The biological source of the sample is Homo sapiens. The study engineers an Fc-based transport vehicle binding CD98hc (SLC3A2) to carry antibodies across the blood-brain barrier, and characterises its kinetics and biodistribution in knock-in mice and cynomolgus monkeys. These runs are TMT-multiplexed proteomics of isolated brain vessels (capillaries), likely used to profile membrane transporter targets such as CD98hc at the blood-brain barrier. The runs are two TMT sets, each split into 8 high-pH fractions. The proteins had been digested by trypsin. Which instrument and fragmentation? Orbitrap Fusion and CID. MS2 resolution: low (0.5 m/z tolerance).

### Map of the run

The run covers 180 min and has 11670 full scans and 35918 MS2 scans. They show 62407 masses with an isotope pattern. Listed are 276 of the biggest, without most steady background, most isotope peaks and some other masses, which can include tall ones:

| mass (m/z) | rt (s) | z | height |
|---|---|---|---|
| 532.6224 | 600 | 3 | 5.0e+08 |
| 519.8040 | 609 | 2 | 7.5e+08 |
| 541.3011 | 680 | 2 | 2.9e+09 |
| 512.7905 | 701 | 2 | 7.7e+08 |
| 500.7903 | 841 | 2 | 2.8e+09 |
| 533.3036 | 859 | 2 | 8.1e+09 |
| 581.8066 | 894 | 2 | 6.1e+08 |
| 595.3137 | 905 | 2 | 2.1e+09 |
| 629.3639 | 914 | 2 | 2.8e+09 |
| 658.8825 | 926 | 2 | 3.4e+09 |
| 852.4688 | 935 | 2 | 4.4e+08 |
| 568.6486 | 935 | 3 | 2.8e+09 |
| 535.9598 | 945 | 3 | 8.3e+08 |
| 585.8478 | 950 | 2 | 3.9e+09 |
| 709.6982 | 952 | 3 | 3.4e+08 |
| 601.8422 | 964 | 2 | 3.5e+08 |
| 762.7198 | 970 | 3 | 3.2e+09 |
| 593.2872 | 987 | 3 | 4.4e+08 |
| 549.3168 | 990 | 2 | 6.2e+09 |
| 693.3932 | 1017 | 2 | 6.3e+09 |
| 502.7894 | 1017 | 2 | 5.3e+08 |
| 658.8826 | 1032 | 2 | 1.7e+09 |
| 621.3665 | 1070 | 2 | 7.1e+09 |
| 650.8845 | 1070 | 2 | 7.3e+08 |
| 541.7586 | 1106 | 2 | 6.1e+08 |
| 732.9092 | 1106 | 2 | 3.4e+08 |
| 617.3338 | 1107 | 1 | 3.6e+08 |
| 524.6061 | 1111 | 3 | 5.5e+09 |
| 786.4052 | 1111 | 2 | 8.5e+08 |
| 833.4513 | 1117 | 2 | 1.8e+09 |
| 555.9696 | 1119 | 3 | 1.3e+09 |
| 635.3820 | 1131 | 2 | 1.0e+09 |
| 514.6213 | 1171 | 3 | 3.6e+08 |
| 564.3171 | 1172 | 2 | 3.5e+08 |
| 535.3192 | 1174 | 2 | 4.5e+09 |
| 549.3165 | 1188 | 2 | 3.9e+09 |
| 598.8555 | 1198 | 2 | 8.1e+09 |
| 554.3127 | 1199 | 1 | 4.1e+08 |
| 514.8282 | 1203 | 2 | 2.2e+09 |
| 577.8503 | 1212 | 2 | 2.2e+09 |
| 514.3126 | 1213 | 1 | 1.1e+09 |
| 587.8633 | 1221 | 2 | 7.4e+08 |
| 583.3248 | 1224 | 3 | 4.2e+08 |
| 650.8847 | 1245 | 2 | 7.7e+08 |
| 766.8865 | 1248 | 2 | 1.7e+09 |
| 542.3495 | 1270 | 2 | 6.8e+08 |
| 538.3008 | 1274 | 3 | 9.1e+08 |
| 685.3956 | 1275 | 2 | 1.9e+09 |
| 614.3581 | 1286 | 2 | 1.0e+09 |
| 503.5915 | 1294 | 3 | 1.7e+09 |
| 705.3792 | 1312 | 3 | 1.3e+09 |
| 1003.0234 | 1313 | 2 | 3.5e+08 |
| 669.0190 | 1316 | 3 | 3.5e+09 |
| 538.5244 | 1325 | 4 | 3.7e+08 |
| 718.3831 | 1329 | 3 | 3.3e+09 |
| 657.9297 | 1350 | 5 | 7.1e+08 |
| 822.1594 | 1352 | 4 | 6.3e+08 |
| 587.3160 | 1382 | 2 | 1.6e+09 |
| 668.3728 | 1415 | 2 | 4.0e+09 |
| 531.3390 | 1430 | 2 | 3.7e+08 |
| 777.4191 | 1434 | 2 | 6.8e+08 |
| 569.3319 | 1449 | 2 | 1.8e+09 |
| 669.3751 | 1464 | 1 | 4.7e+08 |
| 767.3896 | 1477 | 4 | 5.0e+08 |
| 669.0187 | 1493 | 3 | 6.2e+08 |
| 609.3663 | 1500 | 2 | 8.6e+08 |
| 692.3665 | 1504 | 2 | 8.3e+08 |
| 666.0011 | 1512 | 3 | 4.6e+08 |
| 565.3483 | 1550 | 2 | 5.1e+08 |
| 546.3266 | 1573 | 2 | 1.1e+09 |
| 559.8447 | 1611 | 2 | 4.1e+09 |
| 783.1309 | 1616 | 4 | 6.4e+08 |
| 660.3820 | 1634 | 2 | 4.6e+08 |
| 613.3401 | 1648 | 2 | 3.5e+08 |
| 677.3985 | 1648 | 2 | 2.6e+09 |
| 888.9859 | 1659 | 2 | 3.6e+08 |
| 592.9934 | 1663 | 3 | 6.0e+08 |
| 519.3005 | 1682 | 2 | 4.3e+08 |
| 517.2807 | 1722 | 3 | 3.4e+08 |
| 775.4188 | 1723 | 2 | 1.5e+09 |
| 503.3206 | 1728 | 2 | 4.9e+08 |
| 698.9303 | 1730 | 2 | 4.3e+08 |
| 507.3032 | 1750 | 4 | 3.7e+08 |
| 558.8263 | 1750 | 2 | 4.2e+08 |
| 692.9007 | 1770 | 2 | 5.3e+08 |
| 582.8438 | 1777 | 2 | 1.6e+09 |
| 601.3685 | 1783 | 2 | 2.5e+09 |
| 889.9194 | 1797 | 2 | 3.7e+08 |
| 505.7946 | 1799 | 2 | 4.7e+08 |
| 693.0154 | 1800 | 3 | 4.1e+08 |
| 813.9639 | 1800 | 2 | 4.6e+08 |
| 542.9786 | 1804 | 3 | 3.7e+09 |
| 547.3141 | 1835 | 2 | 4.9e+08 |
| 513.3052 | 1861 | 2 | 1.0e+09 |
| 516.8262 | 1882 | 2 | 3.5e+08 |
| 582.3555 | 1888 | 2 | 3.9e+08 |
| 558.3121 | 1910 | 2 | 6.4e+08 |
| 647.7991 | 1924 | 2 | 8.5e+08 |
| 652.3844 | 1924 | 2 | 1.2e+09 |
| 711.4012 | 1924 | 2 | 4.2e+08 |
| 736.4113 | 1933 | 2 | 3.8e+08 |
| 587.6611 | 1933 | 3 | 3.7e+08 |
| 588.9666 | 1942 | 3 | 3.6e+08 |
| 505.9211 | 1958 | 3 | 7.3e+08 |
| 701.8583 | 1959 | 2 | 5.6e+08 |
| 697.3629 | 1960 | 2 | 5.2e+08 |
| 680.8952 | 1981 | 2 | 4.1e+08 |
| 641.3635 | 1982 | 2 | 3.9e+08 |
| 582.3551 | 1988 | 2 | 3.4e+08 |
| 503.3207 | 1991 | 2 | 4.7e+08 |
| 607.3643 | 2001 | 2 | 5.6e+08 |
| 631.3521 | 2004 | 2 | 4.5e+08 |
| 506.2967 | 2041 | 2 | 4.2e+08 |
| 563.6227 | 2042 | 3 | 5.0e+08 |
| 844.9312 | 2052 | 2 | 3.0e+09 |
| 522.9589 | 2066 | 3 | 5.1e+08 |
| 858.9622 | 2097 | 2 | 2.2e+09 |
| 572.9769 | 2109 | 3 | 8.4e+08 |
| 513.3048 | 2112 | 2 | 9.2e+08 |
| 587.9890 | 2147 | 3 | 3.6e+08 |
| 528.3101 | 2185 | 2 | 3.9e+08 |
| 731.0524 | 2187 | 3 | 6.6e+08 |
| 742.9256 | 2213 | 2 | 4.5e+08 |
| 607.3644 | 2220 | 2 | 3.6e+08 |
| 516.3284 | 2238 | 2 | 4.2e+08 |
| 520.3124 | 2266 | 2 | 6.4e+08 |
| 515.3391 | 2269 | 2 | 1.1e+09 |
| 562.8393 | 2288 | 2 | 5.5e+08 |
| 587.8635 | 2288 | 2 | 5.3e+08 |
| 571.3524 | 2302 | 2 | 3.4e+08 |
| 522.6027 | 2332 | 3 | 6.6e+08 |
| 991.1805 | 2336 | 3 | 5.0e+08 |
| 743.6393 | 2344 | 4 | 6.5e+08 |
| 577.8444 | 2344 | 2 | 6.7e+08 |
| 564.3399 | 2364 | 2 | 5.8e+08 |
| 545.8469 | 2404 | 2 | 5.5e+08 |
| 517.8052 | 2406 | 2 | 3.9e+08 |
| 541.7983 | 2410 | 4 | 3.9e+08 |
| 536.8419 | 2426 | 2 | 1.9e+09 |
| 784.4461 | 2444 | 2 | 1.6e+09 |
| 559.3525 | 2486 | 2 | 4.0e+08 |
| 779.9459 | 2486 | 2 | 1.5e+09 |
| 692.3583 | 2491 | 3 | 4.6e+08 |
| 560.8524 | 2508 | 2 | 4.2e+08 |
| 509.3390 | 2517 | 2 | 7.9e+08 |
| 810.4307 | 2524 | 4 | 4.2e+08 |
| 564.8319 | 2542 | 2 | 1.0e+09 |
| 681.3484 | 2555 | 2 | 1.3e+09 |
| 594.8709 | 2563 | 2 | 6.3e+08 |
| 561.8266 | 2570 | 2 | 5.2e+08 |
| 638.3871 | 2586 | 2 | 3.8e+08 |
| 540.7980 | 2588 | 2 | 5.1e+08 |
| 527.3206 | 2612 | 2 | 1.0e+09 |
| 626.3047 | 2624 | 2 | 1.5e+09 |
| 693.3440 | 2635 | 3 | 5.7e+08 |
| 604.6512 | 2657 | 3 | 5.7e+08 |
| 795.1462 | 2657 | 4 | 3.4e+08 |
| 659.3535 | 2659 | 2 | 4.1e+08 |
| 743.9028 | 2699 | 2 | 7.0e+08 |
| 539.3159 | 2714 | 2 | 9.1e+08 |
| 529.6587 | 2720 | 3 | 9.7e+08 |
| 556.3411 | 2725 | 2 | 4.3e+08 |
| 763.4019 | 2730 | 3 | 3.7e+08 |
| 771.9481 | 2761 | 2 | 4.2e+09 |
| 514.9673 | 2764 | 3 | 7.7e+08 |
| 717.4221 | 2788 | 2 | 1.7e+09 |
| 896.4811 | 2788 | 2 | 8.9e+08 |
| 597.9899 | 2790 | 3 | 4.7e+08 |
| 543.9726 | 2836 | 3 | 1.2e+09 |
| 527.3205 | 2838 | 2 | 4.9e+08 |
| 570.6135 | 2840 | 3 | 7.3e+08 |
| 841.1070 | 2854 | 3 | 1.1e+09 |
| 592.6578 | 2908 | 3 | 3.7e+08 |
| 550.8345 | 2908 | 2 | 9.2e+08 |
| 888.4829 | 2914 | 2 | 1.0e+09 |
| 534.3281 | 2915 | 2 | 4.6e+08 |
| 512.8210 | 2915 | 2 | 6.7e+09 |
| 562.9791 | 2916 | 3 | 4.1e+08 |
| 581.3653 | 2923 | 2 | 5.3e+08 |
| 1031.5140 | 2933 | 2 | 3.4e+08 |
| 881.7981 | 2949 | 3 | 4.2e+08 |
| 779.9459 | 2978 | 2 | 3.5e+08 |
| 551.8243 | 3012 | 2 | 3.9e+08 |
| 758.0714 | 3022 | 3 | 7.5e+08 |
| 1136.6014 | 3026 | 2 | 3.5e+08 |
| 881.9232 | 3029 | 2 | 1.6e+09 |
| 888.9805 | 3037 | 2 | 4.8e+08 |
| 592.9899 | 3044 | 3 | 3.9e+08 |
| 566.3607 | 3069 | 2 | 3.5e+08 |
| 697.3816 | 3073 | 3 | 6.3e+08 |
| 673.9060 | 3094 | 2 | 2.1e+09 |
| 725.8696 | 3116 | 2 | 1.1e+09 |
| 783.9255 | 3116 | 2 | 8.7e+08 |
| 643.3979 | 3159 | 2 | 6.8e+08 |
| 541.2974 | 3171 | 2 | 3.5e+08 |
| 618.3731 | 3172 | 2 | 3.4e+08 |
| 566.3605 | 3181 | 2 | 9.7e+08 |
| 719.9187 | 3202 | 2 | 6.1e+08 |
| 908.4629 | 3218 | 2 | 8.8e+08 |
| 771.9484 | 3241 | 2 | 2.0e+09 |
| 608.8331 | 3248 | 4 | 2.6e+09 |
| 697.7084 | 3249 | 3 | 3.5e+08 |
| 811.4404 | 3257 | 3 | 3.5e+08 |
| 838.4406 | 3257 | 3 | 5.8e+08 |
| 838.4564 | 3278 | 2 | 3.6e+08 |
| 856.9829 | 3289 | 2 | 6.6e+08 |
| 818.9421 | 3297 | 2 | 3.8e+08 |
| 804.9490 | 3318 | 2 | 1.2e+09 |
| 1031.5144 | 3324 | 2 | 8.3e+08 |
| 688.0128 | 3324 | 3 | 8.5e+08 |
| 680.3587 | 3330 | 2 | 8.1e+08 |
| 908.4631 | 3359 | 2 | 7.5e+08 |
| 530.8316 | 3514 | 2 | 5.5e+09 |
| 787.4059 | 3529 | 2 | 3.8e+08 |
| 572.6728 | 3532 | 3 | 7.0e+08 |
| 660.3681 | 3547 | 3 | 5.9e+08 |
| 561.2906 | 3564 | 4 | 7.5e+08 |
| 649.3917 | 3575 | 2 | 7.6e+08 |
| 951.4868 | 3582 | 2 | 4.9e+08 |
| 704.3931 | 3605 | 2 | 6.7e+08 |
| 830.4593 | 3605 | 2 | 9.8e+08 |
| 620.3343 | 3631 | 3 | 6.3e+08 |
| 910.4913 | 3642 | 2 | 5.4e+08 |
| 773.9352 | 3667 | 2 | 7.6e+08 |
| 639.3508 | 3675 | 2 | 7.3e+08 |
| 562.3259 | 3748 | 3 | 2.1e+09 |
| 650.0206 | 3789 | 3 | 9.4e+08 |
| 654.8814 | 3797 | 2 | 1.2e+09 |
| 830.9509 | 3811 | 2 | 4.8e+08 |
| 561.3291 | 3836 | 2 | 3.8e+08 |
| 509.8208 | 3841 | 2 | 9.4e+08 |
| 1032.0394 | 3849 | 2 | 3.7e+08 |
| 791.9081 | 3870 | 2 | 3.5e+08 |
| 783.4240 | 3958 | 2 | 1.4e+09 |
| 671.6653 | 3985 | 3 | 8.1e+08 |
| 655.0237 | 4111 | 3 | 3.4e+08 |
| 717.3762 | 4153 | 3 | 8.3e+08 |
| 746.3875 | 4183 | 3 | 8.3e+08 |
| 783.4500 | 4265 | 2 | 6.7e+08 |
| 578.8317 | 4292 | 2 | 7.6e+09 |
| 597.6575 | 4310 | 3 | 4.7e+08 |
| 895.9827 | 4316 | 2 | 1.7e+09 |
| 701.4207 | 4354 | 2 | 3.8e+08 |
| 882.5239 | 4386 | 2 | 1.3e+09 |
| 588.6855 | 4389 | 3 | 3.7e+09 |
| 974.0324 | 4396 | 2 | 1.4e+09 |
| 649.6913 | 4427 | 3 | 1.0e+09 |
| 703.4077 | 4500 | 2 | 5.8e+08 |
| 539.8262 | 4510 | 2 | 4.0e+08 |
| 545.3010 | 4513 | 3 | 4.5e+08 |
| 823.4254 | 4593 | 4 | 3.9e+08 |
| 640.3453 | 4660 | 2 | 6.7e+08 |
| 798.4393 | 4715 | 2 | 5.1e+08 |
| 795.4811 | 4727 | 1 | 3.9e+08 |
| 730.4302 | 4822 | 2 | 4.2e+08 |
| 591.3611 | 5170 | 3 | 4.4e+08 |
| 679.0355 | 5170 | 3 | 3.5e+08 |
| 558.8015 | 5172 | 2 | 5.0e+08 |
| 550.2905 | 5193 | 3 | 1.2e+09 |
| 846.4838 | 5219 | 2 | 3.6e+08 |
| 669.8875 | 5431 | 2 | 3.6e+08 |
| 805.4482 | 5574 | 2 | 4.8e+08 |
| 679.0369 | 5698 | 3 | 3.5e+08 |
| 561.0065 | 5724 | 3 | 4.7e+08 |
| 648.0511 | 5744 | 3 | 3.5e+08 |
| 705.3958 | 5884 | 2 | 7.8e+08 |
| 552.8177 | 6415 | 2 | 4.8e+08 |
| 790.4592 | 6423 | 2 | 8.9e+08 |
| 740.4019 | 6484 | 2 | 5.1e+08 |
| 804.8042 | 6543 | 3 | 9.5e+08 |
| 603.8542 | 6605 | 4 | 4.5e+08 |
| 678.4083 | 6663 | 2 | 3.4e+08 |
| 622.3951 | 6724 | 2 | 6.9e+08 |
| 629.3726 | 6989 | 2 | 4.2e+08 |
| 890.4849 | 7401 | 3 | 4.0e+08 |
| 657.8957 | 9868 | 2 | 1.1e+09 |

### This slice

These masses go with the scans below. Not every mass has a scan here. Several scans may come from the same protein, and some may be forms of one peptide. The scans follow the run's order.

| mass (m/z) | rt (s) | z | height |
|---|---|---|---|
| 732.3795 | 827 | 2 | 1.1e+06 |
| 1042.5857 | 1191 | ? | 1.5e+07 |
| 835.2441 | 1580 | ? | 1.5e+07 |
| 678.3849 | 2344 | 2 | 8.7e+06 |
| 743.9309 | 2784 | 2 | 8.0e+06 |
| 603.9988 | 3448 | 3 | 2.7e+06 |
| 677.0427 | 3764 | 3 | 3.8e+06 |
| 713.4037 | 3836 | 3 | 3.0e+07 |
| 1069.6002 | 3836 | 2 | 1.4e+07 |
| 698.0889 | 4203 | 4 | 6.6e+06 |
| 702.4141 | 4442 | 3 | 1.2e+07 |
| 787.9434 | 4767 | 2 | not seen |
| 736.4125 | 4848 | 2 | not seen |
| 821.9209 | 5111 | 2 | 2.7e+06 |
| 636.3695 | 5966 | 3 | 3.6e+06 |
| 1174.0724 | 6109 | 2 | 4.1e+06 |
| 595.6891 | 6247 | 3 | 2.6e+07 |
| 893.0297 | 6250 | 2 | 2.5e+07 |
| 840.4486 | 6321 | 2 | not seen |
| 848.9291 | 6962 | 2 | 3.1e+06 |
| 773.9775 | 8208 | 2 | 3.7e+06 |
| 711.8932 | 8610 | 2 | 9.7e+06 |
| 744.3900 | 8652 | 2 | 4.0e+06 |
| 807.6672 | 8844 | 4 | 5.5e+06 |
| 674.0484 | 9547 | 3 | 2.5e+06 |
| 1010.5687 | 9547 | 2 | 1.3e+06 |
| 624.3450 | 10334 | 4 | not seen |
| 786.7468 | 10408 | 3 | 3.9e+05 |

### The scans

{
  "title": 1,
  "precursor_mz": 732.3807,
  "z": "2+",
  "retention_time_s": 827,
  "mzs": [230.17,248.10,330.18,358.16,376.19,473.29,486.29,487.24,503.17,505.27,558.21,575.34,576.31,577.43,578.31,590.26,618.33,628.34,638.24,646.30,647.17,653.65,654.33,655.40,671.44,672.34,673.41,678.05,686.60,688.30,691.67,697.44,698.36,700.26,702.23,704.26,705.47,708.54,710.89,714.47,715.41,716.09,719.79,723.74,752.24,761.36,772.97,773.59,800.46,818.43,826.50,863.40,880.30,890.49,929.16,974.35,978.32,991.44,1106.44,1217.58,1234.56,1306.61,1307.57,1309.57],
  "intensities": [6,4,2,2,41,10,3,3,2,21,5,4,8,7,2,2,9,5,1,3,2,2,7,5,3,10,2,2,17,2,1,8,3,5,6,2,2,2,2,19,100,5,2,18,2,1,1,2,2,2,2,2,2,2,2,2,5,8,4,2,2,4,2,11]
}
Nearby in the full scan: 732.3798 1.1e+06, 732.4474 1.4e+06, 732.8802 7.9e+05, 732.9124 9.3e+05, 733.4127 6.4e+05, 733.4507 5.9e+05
Possible sequences: {"[TMT6plex]-QQC[Carbamidomethyl]GC[Carbamidomethyl]QPK[TMT6plex]": "90%"}
Assignments: {"330.18": "a(1)", "376.19": "y(1)", "473.29": "y(2)", "486.29": "b(2)", "618.33": "a(3)", "628.34": "b(3)-H2O", "646.30": "b(3)", "818.43": "y(5)", "863.40": "b(5)", "978.32": "y(6)", "991.44": "b(6)", "1106.44": "y(7)"}

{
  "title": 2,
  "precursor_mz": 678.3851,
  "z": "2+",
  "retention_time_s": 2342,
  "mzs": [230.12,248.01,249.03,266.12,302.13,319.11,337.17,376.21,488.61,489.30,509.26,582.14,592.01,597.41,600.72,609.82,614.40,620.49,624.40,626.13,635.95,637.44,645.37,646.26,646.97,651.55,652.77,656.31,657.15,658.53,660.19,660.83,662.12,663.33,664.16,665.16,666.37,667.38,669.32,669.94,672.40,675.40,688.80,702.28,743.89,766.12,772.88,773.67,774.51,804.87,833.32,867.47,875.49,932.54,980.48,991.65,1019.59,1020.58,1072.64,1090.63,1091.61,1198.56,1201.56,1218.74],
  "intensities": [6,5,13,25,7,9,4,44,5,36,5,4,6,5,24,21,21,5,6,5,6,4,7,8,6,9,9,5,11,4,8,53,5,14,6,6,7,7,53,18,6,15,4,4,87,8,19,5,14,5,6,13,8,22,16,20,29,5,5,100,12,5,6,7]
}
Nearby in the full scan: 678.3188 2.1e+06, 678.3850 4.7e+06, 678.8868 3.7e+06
Possible sequences: {"HQASGTVWLK[TMT6plex]": "99%"}
Assignments: {"248.01": "b(2)-H2O", "249.03": "b(2)-NH3", "266.12": "b(2)", "319.11": "b(3)-H2O", "337.17": "b(3)", "376.21": "y(1)", "489.30": "y(2)", "582.14": "b(6)", "609.82": "y(9)^2+", "663.33": "b(7)-H2O", "664.16": "b(7)-H2O M+1", "669.32": "prec-H2O^2+", "675.40": "y(3)", "774.51": "y(4)", "867.47": "b(8)", "875.49": "y(5)", "932.54": "y(6)", "980.48": "b(9)", "1019.59": "y(7)", "1020.58": "y(7) M+1", "1072.64": "y(8)-H2O", "1090.63": "y(8)", "1091.61": "y(8) M+1", "1201.56": "y(9)-NH3", "1218.74": "y(9)"}

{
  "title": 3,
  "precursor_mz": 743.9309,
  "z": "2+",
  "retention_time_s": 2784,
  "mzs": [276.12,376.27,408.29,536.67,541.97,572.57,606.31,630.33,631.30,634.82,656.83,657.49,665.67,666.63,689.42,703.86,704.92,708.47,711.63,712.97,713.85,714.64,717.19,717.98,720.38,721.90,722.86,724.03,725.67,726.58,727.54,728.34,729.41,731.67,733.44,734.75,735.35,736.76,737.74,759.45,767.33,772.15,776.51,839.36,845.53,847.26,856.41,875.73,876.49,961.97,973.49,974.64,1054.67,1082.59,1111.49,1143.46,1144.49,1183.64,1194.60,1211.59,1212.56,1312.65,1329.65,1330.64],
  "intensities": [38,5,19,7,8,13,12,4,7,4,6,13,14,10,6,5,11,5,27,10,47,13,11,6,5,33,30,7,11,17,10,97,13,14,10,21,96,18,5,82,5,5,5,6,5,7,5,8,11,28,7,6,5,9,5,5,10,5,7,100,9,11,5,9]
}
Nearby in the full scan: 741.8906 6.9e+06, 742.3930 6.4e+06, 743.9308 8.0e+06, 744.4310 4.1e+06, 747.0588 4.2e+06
Possible sequences: {"[TMT6plex]-QRVDQILETR": "98%"}
Assignments: {"276.12": "y(2)", "606.31": "b(8)^2+", "631.30": "y(5)", "656.83": "b(9)^2+", "728.34": "b(4)", "729.41": "b(4) M+1", "734.75": "prec-H2O^2+", "759.45": "y(6)", "839.36": "b(5)-NH3", "973.49": "y(8)", "1054.67": "a(7)", "1082.59": "b(7)", "1111.49": "y(9)-H2O", "1183.64": "a(8)", "1194.60": "b(8)-NH3", "1211.59": "b(8)", "1212.56": "b(8) M+1", "1312.65": "b(9)"}

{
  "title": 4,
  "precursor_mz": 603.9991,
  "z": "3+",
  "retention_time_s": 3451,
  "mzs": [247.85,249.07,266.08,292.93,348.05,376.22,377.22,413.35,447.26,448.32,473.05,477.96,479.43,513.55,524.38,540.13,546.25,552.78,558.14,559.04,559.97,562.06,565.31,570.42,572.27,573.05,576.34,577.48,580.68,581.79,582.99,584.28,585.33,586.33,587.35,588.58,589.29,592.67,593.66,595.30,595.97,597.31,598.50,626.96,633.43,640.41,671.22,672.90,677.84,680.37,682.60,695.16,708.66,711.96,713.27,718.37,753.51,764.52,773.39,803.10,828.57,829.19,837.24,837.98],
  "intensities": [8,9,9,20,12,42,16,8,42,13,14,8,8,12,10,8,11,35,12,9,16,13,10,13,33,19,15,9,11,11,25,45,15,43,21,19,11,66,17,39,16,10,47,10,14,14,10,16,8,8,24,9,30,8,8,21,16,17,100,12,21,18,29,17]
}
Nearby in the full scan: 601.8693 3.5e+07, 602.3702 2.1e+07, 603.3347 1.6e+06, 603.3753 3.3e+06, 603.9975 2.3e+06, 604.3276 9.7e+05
Possible sequences: {"HQEYLNSILQHAK[TMT6plex]": "99%"}
Assignments: {"249.07": "b(2)-NH3", "266.08": "b(2)", "376.22": "y(1)", "447.26": "y(2)", "448.32": "y(2) M+1", "513.55": "y(7)^2+", "540.13": "b(4)-H2O", "558.14": "b(4)", "570.42": "y(8)^2+", "584.28": "y(3)", "585.33": "y(3) M+1", "626.96": "y(9)^2+", "671.22": "b(5)", "682.60": "b(11)^2+", "708.66": "y(10)^2+", "773.39": "y(11)^2+", "837.24": "y(12)^2+"}

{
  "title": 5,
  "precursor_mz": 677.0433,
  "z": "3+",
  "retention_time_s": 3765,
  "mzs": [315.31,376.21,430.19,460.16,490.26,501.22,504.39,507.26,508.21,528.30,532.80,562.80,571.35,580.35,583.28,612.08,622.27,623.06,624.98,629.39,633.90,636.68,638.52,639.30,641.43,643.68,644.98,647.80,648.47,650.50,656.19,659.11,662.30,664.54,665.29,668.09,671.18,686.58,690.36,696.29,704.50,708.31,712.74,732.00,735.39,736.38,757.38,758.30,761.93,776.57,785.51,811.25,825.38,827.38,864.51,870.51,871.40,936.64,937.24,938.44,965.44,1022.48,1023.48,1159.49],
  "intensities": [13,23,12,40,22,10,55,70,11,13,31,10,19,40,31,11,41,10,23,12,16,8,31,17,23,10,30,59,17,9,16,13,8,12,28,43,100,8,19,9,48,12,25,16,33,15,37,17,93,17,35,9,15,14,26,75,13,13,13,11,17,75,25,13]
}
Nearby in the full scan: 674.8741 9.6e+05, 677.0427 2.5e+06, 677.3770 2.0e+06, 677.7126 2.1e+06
Possible sequences: {"[TMT6plex]-TVAQQIHGTEIDMK[TMT6plex]": "99%"}
Assignments: {"376.21": "y(1)", "430.19": "b(2)", "490.26": "y(2)-NH3", "501.22": "b(3)", "504.39": "b(7)^2+", "507.26": "y(2)", "508.21": "y(2) M+1", "532.80": "b(8)^2+", "580.35": "y(8)^2+", "583.28": "b(9)^2+", "622.27": "y(3)", "629.39": "b(4)", "647.80": "b(10)^2+", "671.18": "prec-H2O^3+", "704.50": "b(11)^2+", "735.39": "y(4)", "736.38": "y(4) M+1", "757.38": "b(5)", "758.30": "b(5) M+1", "761.93": "b(12)^2+", "827.38": "b(13)^2+", "864.51": "y(5)", "870.51": "b(6)", "871.40": "b(6) M+1", "965.44": "y(6)", "1022.48": "y(7)", "1023.48": "y(7) M+1", "1159.49": "y(8)"}

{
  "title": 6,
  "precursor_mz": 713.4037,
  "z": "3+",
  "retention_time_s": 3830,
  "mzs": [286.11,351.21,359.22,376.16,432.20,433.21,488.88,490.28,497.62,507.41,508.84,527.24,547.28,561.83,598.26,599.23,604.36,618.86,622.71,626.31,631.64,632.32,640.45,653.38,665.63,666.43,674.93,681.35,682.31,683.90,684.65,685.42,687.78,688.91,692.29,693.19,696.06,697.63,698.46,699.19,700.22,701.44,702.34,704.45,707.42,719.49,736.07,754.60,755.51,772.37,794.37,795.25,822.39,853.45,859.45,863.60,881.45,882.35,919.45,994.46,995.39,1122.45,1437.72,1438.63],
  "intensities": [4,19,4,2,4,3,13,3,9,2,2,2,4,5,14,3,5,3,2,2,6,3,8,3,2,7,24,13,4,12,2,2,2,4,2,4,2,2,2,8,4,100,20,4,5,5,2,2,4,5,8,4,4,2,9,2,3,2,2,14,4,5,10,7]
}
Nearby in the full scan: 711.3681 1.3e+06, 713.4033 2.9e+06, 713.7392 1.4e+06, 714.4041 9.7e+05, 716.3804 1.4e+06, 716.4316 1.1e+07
Possible sequences: {"[TMT6plex]-EPAAPVSIQR[Deamidated]SAPGGGGK[TMT6plex]": "90%"}
Assignments: {"351.21": "y(6)^2+", "376.16": "y(1)", "490.28": "y(3)", "497.62": "b(8)^2+", "527.24": "b(3)", "547.28": "y(4)", "598.26": "b(4)", "599.23": "b(4) M+1", "604.36": "y(5)", "640.45": "b(10)^2+", "674.93": "b(11)-H2O^2+", "683.90": "b(11)^2+", "701.44": "y(6)", "702.34": "y(6) M+1", "719.49": "b(12)^2+", "772.37": "y(7)", "794.37": "b(6)", "795.25": "b(6) M+1", "859.45": "y(8)", "881.45": "b(7)", "882.35": "b(7) M+1", "994.46": "b(8)", "995.39": "b(8) M+1", "1122.45": "b(9)", "1437.72": "b(12)", "1438.63": "b(12) M+1"}

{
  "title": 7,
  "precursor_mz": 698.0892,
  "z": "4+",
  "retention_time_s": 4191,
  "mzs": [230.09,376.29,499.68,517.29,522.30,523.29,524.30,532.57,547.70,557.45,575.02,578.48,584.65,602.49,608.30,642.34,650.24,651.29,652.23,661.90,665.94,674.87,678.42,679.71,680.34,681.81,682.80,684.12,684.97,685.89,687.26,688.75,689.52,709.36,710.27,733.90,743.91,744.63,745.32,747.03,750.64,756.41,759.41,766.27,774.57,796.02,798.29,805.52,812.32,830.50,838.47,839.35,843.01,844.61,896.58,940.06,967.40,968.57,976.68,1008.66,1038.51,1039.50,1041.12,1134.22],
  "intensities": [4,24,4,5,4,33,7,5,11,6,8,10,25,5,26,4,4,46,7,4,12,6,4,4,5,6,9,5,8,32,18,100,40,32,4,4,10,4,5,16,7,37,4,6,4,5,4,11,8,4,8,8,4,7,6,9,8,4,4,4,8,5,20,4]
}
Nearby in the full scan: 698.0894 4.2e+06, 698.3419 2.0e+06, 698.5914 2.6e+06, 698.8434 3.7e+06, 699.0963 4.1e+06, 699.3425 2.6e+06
Possible sequences: {"[TMT6plex]-SQLESHSDQNMHQAEEWFK[TMT6plex]": "99%"}
Assignments: {"376.29": "y(1)", "523.29": "y(2)", "524.30": "y(2) M+1", "584.65": "b(13)^3+", "608.30": "b(14)^3+", "651.29": "b(15)^3+", "678.42": "b(10)^2+", "687.26": "b(4)", "709.36": "y(3)", "710.27": "y(3) M+1", "743.91": "b(11)^2+", "756.41": "b(17)^3+ or b(5)-H2O", "805.52": "b(18)^3+", "812.32": "b(12)^2+", "838.47": "y(4)", "896.58": "y(12)^2+", "940.06": "y(13)^2+", "967.40": "y(5)", "968.57": "y(5) M+1", "976.68": "b(15)^2+", "1008.66": "y(14)^2+", "1038.51": "y(6)", "1039.50": "y(6) M+1", "1041.12": "b(16)^2+", "1134.22": "b(17)^2+"}

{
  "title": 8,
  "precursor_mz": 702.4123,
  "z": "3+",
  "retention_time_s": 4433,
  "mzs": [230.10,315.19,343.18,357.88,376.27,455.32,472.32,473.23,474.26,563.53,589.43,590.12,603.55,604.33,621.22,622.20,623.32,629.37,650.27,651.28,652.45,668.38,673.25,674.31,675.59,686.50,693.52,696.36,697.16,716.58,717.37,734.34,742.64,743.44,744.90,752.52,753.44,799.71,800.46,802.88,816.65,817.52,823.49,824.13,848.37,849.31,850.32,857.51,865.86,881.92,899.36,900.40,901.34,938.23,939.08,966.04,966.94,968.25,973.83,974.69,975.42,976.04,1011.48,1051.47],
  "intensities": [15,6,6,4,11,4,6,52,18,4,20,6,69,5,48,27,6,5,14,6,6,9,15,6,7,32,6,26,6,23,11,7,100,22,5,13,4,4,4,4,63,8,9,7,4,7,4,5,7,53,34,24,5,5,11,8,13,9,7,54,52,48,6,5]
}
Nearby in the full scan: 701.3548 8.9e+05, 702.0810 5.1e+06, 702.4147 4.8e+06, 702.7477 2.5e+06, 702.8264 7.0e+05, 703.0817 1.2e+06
Possible sequences: {"[TMT6plex]-IYDLN[Deamidated]K[TMT6plex]PEAEPK[TMT6plex]": "65%"}
Assignments: {"315.19": "a(1)", "343.18": "b(1)", "376.27": "y(1)", "473.23": "y(2)", "474.26": "y(2) M+1", "603.55": "b(6)^2+", "621.22": "b(3)", "652.45": "b(7)^2+", "673.25": "y(4)", "674.31": "y(4) M+1", "686.50": "y(8)^2+", "696.36": "prec-H2O^3+", "734.34": "b(4)", "742.64": "y(9)^2+", "752.52": "b(9)^2+", "800.46": "y(10)^2+", "816.65": "b(10)^2+", "849.31": "b(5)", "850.32": "b(5) M+1", "881.92": "y(11)^2+", "899.36": "y(6)", "900.40": "y(6) M+1"}

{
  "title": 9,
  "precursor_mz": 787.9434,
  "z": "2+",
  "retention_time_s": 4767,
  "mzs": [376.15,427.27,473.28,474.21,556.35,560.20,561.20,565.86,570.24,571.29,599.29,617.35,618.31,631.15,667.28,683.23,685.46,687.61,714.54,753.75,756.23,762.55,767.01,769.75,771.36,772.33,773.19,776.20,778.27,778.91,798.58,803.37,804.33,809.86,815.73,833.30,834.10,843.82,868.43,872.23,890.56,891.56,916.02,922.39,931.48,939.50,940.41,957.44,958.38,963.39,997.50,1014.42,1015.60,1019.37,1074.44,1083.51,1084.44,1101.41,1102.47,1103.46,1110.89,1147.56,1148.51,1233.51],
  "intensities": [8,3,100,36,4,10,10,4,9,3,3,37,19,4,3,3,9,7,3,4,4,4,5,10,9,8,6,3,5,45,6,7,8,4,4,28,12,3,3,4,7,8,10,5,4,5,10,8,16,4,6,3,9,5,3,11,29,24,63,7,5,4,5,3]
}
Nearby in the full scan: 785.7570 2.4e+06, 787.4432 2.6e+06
Possible sequences: {"[TMT6plex]-SRSRSSDHGK[TMT6plex]": "25%"}
Assignments: {"376.15": "y(1)", "473.28": "b(2)", "474.21": "b(2) M+1", "560.20": "b(3)", "570.24": "y(3)", "571.29": "y(3) M+1", "667.28": "y(4)-H2O", "685.46": "y(4)", "772.33": "y(5)", "778.91": "prec-H2O^2+", "803.37": "b(5)", "890.56": "b(6)", "997.50": "y(7)-H2O", "1015.60": "y(7)", "1084.44": "y(8)-H2O", "1102.47": "y(8)", "1103.46": "y(8) M+1"}

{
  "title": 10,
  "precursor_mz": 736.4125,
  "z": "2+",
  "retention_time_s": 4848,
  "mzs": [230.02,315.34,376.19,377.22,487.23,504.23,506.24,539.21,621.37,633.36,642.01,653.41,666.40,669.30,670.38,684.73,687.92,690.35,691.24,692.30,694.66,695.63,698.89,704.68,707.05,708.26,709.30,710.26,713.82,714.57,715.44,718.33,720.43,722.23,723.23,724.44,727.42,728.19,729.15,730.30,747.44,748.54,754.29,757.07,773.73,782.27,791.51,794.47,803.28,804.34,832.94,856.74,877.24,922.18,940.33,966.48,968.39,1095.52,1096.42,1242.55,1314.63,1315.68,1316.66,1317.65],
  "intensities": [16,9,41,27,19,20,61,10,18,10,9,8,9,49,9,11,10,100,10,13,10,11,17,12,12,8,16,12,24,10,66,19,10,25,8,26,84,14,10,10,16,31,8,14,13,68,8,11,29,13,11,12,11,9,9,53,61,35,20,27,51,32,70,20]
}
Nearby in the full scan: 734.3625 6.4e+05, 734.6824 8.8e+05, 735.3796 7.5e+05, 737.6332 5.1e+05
Possible sequences: {"[TMT6plex]-FEYIGEQK[TMT6plex]": "99%"}
Assignments: {"376.19": "y(1)", "487.23": "y(2)-NH3", "504.23": "y(2)", "506.24": "b(2)", "633.36": "y(3)", "669.30": "b(3)", "670.38": "b(3) M+1", "690.35": "y(4)", "691.24": "y(4) M+1", "727.42": "prec-H2O^2+", "754.29": "a(4)", "782.27": "b(4)", "803.28": "y(5)", "804.34": "y(5) M+1", "966.48": "y(6)", "968.39": "b(6)", "1095.52": "y(7)"}

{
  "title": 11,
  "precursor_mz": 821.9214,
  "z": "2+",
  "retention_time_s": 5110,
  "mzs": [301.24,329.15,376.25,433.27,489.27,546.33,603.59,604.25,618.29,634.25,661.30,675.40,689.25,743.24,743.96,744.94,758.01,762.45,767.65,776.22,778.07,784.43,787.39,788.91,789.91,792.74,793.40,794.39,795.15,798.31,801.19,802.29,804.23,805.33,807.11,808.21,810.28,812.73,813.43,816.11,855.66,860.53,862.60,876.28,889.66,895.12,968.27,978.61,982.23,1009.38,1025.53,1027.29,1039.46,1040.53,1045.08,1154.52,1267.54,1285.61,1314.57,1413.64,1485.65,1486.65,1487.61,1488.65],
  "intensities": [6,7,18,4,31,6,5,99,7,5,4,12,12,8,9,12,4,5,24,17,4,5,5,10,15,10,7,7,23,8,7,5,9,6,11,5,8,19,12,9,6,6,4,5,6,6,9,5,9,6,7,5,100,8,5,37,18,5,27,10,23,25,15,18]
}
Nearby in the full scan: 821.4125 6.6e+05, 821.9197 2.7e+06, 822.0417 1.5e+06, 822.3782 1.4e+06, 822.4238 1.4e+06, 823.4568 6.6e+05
Possible sequences: {"[TMT6plex]-VC[Carbamidomethyl]DGC[Carbamidomethyl]FGELK[TMT6plex]": "99%"}
Assignments: {"301.24": "a(1)", "329.15": "b(1)", "376.25": "y(1)", "489.27": "b(2) or y(2)", "604.25": "b(3)", "618.29": "y(3)", "661.30": "b(4)", "675.40": "y(4)", "793.40": "a(5)", "812.73": "prec-H2O^2+", "968.27": "b(6)", "1025.53": "b(7)", "1039.46": "y(7)", "1040.53": "y(7) M+1", "1154.52": "y(8)", "1267.54": "b(9)", "1314.57": "y(9)"}

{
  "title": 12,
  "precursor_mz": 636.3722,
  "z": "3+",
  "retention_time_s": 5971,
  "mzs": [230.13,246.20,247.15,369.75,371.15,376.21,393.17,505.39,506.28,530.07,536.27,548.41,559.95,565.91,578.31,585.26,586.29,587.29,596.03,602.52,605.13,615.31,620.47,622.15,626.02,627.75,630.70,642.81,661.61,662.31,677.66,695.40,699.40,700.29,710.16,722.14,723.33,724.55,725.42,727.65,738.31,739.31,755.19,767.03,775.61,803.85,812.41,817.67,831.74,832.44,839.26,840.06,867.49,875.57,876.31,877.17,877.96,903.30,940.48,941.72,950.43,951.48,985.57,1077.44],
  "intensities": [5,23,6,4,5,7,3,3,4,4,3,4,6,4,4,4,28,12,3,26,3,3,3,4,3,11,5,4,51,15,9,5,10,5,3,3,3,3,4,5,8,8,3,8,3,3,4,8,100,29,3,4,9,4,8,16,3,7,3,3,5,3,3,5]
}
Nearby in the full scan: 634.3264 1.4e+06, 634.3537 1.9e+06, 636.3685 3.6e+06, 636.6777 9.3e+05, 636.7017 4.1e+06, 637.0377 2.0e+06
Possible sequences: {"[TMT6plex]-AVADLLQPERPLEAR": "90%"}
Assignments: {"246.20": "y(2)", "548.41": "y(9)^2+", "585.26": "y(5)", "586.29": "b(4)", "587.29": "b(4) M+1", "661.61": "y(11)^2+", "662.31": "b(10)^2+", "699.40": "b(5)", "700.29": "b(5) M+1", "767.03": "b(12)^2+", "812.41": "b(6)", "831.74": "b(13)^2+", "867.49": "b(14)^2+", "940.48": "b(7)"}

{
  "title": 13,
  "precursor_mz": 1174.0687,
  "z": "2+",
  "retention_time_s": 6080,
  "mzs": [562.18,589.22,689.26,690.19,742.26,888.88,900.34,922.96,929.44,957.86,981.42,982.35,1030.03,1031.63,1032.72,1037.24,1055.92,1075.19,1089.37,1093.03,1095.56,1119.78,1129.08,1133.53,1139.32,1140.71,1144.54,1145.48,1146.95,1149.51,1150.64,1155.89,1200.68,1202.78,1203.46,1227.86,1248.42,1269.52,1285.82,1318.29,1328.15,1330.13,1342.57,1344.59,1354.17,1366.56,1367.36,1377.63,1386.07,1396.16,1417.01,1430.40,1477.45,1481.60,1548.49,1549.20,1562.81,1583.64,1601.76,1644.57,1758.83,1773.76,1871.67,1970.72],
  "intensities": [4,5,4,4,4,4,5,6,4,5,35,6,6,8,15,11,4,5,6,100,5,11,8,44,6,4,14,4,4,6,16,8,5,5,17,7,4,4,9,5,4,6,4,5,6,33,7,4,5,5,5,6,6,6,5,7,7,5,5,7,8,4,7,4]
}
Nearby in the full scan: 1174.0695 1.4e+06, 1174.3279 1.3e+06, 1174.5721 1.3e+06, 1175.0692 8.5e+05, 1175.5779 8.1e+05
Possible sequences: {"[TMT6plex]-FVINYDYPNSSEDYVHR": "99%"}
Assignments: {"589.22": "b(3)", "689.26": "y(5)", "981.42": "b(6)", "982.35": "b(6) M+1", "1089.37": "y(9)-NH3", "1144.54": "b(7)", "1145.48": "b(7) M+1", "1203.46": "y(10)", "1366.56": "y(11)", "1481.60": "y(12)", "1644.57": "y(13)", "1758.83": "y(14)", "1773.76": "b(13)", "1871.67": "y(15)"}

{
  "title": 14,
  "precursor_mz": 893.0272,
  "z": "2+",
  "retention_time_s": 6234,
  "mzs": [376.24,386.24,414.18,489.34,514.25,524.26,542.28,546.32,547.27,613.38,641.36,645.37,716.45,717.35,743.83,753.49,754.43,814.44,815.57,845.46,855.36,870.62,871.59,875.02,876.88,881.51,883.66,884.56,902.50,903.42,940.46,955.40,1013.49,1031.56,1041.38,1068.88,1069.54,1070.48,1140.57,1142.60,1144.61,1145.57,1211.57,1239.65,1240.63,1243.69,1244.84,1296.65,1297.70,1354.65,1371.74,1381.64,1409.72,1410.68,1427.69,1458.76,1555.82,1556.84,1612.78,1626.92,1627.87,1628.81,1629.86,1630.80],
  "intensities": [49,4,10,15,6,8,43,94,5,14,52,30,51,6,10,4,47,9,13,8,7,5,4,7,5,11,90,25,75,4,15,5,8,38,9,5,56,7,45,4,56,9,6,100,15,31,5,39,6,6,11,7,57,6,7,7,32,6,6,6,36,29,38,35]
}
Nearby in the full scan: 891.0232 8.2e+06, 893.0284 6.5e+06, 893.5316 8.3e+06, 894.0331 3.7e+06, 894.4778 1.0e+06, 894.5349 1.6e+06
Possible sequences: {"[TMT6plex]-PSQVLEGEAVGIK[TMT6plex]": "99%"}
Assignments: {"376.24": "y(1)", "386.24": "a(2)", "414.18": "b(2)", "489.34": "y(2)", "514.25": "a(3)", "524.26": "b(3)-H2O", "542.28": "b(3)", "546.32": "y(3)", "547.27": "y(3) M+1", "613.38": "a(4)", "641.36": "b(4)", "645.37": "y(4)", "716.45": "y(5)", "717.35": "y(5) M+1", "754.43": "b(5)", "845.46": "y(6)", "902.50": "y(7)", "903.42": "y(7) M+1", "940.46": "b(7)", "1013.49": "y(8)-H2O", "1031.56": "y(8)", "1069.54": "b(8)", "1070.48": "b(8) M+1", "1140.57": "b(9)", "1144.61": "y(9)", "1145.57": "y(9) M+1", "1211.57": "a(10)", "1239.65": "b(10)", "1240.63": "b(10) M+1", "1243.69": "y(10)", "1244.84": "y(10) M+1", "1296.65": "b(11)", "1297.70": "b(11) M+1", "1354.65": "y(11)-NH3", "1371.74": "y(11)", "1409.72": "b(12)", "1410.68": "b(12) M+1", "1458.76": "y(12)"}

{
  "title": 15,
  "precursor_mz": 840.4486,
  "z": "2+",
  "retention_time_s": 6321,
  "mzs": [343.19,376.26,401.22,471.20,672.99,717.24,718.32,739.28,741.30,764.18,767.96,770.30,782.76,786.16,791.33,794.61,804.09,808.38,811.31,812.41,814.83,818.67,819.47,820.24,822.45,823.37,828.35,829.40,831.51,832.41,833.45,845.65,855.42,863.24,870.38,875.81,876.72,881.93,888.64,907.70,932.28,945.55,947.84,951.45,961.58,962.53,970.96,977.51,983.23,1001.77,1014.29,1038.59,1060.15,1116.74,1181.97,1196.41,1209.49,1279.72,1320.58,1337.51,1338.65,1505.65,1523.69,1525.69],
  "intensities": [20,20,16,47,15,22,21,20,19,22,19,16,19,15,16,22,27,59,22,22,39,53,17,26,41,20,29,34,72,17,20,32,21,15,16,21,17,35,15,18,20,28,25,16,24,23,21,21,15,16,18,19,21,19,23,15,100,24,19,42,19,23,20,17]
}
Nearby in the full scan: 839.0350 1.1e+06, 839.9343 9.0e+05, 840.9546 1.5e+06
Possible sequences: {"[TMT6plex]-IQPEAEYQGFLR": "95%"}
Assignments: {"343.19": "b(1)", "471.20": "b(2)", "831.51": "prec-H2O^2+", "983.23": "y(8)", "1209.49": "y(10)", "1320.58": "y(11)-NH3", "1337.51": "y(11)", "1338.65": "y(11) M+1", "1505.65": "b(11)"}

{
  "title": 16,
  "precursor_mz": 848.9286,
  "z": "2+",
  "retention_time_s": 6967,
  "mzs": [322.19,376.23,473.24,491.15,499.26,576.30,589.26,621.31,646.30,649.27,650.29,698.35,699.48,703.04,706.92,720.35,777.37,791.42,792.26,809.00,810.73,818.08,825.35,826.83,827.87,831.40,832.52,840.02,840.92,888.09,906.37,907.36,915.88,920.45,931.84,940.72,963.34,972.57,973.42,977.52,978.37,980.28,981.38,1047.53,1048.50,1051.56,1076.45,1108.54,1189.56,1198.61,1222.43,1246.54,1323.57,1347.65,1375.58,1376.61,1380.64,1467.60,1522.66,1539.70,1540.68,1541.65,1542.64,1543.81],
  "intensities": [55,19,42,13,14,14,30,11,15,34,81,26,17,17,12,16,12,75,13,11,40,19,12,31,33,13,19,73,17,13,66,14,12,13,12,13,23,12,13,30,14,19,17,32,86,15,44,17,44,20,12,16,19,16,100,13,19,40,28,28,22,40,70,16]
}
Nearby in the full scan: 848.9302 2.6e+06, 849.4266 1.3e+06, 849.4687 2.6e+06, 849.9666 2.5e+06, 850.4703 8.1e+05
Possible sequences: {"[TMT6plex]-SGTNMGEGLLGEFR": "99%"}
Assignments: {"322.19": "y(2)", "491.15": "y(4)-NH3", "589.26": "b(4)", "621.31": "y(5)", "720.35": "b(5)", "777.37": "b(6)", "791.42": "y(7)", "792.26": "y(7) M+1", "840.02": "prec-H2O^2+", "906.37": "b(7)", "907.36": "b(7) M+1", "920.45": "y(8)", "963.34": "b(8)", "977.52": "y(9)", "978.37": "y(9) M+1", "1076.45": "b(9)", "1108.54": "y(10)", "1189.56": "b(10)", "1222.43": "y(11)", "1246.54": "b(11)", "1323.57": "y(12)", "1347.65": "a(12)", "1375.58": "b(12)", "1376.61": "b(12) M+1", "1380.64": "y(13)", "1522.66": "b(13)"}

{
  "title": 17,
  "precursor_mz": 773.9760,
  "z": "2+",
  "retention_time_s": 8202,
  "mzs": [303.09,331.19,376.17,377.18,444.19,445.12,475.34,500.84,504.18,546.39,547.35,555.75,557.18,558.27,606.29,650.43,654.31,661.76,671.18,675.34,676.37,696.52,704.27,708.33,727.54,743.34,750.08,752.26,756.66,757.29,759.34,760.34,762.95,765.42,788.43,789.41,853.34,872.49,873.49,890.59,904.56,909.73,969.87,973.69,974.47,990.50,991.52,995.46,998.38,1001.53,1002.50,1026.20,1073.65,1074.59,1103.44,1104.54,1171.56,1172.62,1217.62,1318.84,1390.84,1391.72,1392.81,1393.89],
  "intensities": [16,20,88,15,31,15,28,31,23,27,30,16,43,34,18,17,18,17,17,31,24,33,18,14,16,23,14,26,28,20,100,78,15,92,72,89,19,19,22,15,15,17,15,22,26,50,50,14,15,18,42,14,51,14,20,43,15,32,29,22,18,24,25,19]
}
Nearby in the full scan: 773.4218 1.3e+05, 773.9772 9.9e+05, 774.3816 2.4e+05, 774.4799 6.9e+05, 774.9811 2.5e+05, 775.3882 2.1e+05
Possible sequences: {"[TMT6plex]-TLISDIEAVK[TMT6plex]": "99%"}
Assignments: {"303.09": "a(1)", "331.19": "b(1)", "376.17": "y(1)", "377.18": "y(1) M+1", "444.19": "b(2)", "475.34": "y(2)", "546.39": "y(3)", "557.18": "b(3)", "675.34": "y(4)", "759.34": "b(5)", "788.43": "y(5)", "872.49": "b(6)", "990.50": "y(7)", "1001.53": "b(7)", "1103.44": "y(8)", "1171.56": "b(9)"}

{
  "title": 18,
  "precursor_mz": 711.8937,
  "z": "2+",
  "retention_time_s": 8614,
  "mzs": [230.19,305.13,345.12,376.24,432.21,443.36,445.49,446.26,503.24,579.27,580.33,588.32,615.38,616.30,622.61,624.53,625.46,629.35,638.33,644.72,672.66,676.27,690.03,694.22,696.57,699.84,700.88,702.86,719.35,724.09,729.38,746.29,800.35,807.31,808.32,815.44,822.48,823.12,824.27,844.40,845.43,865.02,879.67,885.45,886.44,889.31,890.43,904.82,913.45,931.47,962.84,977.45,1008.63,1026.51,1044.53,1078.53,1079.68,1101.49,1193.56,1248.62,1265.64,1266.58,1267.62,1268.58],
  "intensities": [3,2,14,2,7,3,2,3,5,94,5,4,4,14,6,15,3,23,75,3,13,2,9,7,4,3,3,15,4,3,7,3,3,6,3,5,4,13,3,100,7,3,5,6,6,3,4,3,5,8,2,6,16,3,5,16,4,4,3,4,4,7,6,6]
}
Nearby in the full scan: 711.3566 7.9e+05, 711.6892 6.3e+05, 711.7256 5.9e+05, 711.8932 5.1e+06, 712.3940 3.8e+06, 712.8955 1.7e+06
Possible sequences: unidentified

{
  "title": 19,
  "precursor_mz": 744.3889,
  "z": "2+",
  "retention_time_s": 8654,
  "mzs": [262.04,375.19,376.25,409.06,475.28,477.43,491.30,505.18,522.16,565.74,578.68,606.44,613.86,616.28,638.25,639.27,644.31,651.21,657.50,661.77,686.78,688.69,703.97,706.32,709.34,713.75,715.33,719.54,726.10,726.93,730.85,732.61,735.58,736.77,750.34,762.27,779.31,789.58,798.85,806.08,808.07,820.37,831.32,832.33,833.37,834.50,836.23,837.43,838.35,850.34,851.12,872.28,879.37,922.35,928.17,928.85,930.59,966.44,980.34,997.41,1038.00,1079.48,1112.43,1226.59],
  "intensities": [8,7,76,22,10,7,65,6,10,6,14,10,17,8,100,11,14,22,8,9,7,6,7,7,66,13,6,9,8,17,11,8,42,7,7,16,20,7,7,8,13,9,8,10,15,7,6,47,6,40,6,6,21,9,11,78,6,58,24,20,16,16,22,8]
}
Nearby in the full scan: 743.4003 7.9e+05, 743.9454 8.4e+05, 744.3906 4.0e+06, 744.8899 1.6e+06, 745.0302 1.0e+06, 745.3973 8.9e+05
Possible sequences: {"FNFLEQAFDK[TMT6plex]": "99%"}
Assignments: {"262.04": "b(2)", "376.25": "y(1)", "409.06": "b(3)", "491.30": "y(2)", "505.18": "b(4)-NH3", "522.16": "b(4)", "613.86": "y(8)^2+", "638.25": "y(3)", "639.27": "y(3) M+1", "651.21": "b(5)", "661.77": "y(9)-H2O^2+", "709.34": "y(4)", "735.58": "prec-H2O^2+", "762.27": "b(6)-NH3", "779.31": "b(6)", "820.37": "y(5)-NH3", "832.33": "b(7)-H2O", "833.37": "b(7)-NH3", "834.50": "b(7)-NH3 M+1", "837.43": "y(5)", "838.35": "y(5) M+1", "850.34": "b(7)", "966.44": "y(6)", "980.34": "b(8)-NH3", "997.41": "b(8)", "1079.48": "y(7)", "1112.43": "b(9)", "1226.59": "y(8)"}

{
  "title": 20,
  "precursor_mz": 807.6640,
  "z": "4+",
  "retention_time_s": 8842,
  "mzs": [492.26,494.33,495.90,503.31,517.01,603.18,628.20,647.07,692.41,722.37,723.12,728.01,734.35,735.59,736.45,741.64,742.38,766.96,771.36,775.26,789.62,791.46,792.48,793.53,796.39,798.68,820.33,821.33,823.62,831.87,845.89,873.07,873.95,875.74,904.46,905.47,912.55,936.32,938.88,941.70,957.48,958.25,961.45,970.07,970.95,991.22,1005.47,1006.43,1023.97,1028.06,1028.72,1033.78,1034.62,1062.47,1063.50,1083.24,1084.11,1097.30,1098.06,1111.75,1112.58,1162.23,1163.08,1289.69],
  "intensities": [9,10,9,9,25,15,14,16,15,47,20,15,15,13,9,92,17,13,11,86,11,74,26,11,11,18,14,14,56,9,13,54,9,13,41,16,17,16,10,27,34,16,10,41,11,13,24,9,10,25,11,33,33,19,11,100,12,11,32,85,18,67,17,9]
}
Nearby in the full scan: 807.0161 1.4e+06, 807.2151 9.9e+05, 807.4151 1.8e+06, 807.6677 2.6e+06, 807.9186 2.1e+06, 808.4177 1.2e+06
Possible sequences: {"[TMT6plex]-MLEMGITGPEGHVLSRPEELEAEAVFR as its M+1 isotope": "90%"}
Assignments: {"492.26": "y(4)", "603.18": "b(3) or y(5)-H2O", "628.20": "y(16)^3+", "692.41": "y(6)", "722.37": "b(18)^3+ or y(19)^3+", "734.35": "b(4)", "741.64": "y(20)^3+ or b(12)^2+", "766.96": "y(13)^2+", "775.26": "y(21)^3+", "791.46": "b(5) or b(13)^2+", "821.33": "y(7)", "823.62": "y(14)^2+", "873.07": "y(15)^2+", "904.46": "b(6)", "905.47": "b(6) M+1", "941.70": "y(16)^2+", "1005.47": "b(7)", "1006.43": "b(7) M+1", "1062.47": "b(8)", "1083.24": "y(19)^2+", "1111.75": "y(20)^2+", "1162.23": "y(21)^2+", "1289.69": "y(11)"}

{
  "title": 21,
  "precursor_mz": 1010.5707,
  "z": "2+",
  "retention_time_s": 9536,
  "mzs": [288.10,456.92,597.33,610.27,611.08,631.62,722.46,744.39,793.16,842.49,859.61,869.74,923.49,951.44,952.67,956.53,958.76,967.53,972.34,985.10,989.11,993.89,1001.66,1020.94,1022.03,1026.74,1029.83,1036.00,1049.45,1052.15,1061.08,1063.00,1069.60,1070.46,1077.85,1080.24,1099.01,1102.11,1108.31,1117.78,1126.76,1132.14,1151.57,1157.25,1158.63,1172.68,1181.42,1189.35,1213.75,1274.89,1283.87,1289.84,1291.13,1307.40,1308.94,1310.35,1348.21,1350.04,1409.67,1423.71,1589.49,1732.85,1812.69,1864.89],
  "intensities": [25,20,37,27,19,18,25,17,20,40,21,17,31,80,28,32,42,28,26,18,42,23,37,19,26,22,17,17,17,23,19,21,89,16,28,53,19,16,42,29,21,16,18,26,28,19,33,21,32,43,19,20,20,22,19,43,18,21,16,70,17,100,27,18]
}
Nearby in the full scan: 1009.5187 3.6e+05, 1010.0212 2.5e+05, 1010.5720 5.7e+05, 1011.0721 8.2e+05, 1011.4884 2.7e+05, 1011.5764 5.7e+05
Possible sequences: {"[TMT6plex]-IQELENLPGSLPPDLR": "90%"}
Assignments: {"288.10": "y(2)", "597.33": "y(5)", "842.49": "b(5)", "951.44": "y(9)", "956.53": "b(6)", "1001.66": "prec-H2O^2+", "1069.60": "b(7)", "1070.46": "b(7) M+1", "1423.71": "b(11)", "1732.85": "b(14)"}

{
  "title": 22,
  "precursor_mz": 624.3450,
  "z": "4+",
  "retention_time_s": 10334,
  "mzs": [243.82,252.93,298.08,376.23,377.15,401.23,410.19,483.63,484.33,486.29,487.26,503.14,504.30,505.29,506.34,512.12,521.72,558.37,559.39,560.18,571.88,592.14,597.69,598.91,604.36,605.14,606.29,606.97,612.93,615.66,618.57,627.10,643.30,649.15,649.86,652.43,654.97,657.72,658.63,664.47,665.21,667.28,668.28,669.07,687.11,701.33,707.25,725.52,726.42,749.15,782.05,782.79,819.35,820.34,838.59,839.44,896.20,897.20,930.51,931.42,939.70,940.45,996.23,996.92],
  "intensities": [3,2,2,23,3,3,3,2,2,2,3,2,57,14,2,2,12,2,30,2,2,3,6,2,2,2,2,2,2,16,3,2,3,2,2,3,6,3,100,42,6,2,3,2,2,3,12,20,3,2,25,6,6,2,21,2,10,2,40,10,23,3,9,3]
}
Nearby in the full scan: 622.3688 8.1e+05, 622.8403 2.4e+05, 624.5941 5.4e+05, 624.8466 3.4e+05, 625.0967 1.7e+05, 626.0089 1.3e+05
Possible sequences: {"[TMT6plex]-SYRDDIDLQNLIDSLQK[TMT6plex]": "99%"}
Assignments: {"376.23": "y(1)", "377.15": "y(1) M+1", "487.26": "y(2)-NH3", "504.30": "y(2)", "505.29": "y(2) M+1", "604.36": "b(8)^2+", "668.28": "b(9)^2+", "725.52": "b(10)^2+", "782.05": "b(11)^2+", "819.35": "y(5)", "820.34": "y(5) M+1", "838.59": "b(12)^2+", "896.20": "b(13)^2+", "939.70": "b(14)^2+", "996.23": "b(15)^2+"}

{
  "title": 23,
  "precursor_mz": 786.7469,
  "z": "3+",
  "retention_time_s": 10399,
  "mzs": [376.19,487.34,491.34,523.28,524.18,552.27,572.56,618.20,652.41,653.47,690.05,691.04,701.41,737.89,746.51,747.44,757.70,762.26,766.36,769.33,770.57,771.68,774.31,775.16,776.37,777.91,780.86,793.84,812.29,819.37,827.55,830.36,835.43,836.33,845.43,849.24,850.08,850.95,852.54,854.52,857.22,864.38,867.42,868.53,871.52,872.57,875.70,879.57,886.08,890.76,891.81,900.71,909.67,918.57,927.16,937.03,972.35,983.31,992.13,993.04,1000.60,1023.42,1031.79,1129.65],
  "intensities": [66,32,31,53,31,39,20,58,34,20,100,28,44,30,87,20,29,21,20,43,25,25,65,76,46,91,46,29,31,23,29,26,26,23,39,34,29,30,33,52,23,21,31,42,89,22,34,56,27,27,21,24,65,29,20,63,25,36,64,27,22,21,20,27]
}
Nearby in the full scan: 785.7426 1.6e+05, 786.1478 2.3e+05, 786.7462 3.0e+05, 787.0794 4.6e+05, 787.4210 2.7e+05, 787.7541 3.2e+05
Possible sequences: no peptide assigned

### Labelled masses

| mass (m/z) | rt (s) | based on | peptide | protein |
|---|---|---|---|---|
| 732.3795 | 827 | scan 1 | [TMT6plex]-QQC[Carbamidomethyl]GC[Carbamidomethyl]QPK[TMT6plex] | DGKE |
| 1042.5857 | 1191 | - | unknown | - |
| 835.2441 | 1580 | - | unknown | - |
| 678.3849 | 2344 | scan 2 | HQASGTVWLK[TMT6plex] | ITGA7 |
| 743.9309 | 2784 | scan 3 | [TMT6plex]-QRVDQILETR | ITGA7 |
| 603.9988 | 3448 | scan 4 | HQEYLNSILQHAK[TMT6plex] | SMARCA2 (or a close relative) |
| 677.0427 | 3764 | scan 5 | [TMT6plex]-TVAQQIHGTEIDMK[TMT6plex] | GUCY1B1 |
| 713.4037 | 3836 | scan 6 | [TMT6plex]-EPAAPVSIQR[Deamidated]SAPGGGGK[TMT6plex] | LASP1 |
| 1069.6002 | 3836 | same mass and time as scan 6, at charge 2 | [TMT6plex]-EPAAPVSIQR[Deamidated]SAPGGGGK[TMT6plex] | LASP1 |
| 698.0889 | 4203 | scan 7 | [TMT6plex]-SQLESHSDQNMHQAEEWFK[TMT6plex] | NEFM |
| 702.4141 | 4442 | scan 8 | [TMT6plex]-IYDLN[Deamidated]K[TMT6plex]PEAEPK[TMT6plex] (uncertain) | STRAP, if the peptide is right |
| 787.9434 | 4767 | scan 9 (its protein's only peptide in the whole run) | [TMT6plex]-SRSRSSDHGK[TMT6plex] (only a guess) | TOPORS, if the peptide is right (rests on one peptide) |
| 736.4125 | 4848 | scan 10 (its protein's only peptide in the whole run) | [TMT6plex]-FEYIGEQK[TMT6plex] | SH3D19 (rests on one peptide) |
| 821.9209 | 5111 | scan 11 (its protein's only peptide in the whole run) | [TMT6plex]-VC[Carbamidomethyl]DGC[Carbamidomethyl]FGELK[TMT6plex] | FGD5 (rests on one peptide) |
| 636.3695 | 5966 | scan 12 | [TMT6plex]-AVADLLQPERPLEAR | TSC2 |
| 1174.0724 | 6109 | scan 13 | [TMT6plex]-FVINYDYPNSSEDYVHR | DDX17 |
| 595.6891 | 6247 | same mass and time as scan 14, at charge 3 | [TMT6plex]-PSQVLEGEAVGIK[TMT6plex] | ITGA7 |
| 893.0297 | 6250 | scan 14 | [TMT6plex]-PSQVLEGEAVGIK[TMT6plex] | ITGA7 |
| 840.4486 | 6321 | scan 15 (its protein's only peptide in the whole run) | [TMT6plex]-IQPEAEYQGFLR | FES (rests on one peptide) |
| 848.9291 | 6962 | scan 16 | [TMT6plex]-SGTNMGEGLLGEFR | DGKE |
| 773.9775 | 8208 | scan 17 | [TMT6plex]-TLISDIEAVK[TMT6plex] | TSPAN14 |
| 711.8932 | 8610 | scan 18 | unknown | - |
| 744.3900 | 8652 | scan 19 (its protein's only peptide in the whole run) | FNFLEQAFDK[TMT6plex] | KCTD12 (rests on one peptide) |
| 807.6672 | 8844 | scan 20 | [TMT6plex]-MLEMGITGPEGHVLSRPEELEAEAVFR as its M+1 isotope | DPYSL3 |
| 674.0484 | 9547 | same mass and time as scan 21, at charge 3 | [TMT6plex]-IQELENLPGSLPPDLR | SMARCA2 |
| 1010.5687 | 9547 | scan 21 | [TMT6plex]-IQELENLPGSLPPDLR | SMARCA2 |
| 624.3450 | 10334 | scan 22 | [TMT6plex]-SYRDDIDLQNLIDSLQK[TMT6plex] | TSPAN14 |
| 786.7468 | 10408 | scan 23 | unknown | - |

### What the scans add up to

- Scans 1 and 16: 2 peptides of Diacylglycerol kinase epsilon (DGKE, P52429). These scans cover residues 143-150 and 228-241 of its 567 residues.
- Scans 2, 3 and 14: 3 peptides of Integrin alpha-7 (ITGA7, Q13683). These scans cover residues 148-157, 469-481 and 599-608 of its 1181 residues.
- Scans 4 and 21: 2 peptides of SWI/SNF-related matrix-associated actin-dependent regulator of chromatin subfamily A member 2 (SMARCA2, P51531). These scans cover residues 358-373 and 448-460 of its 1590 residues. 1 of the peptides could also come from a close relative.
- Scans 17 and 22: 2 peptides of Tetraspanin-14 (TSPAN14, Q8NG11). These scans cover residues 133-149 and 256-265 of its 270 residues.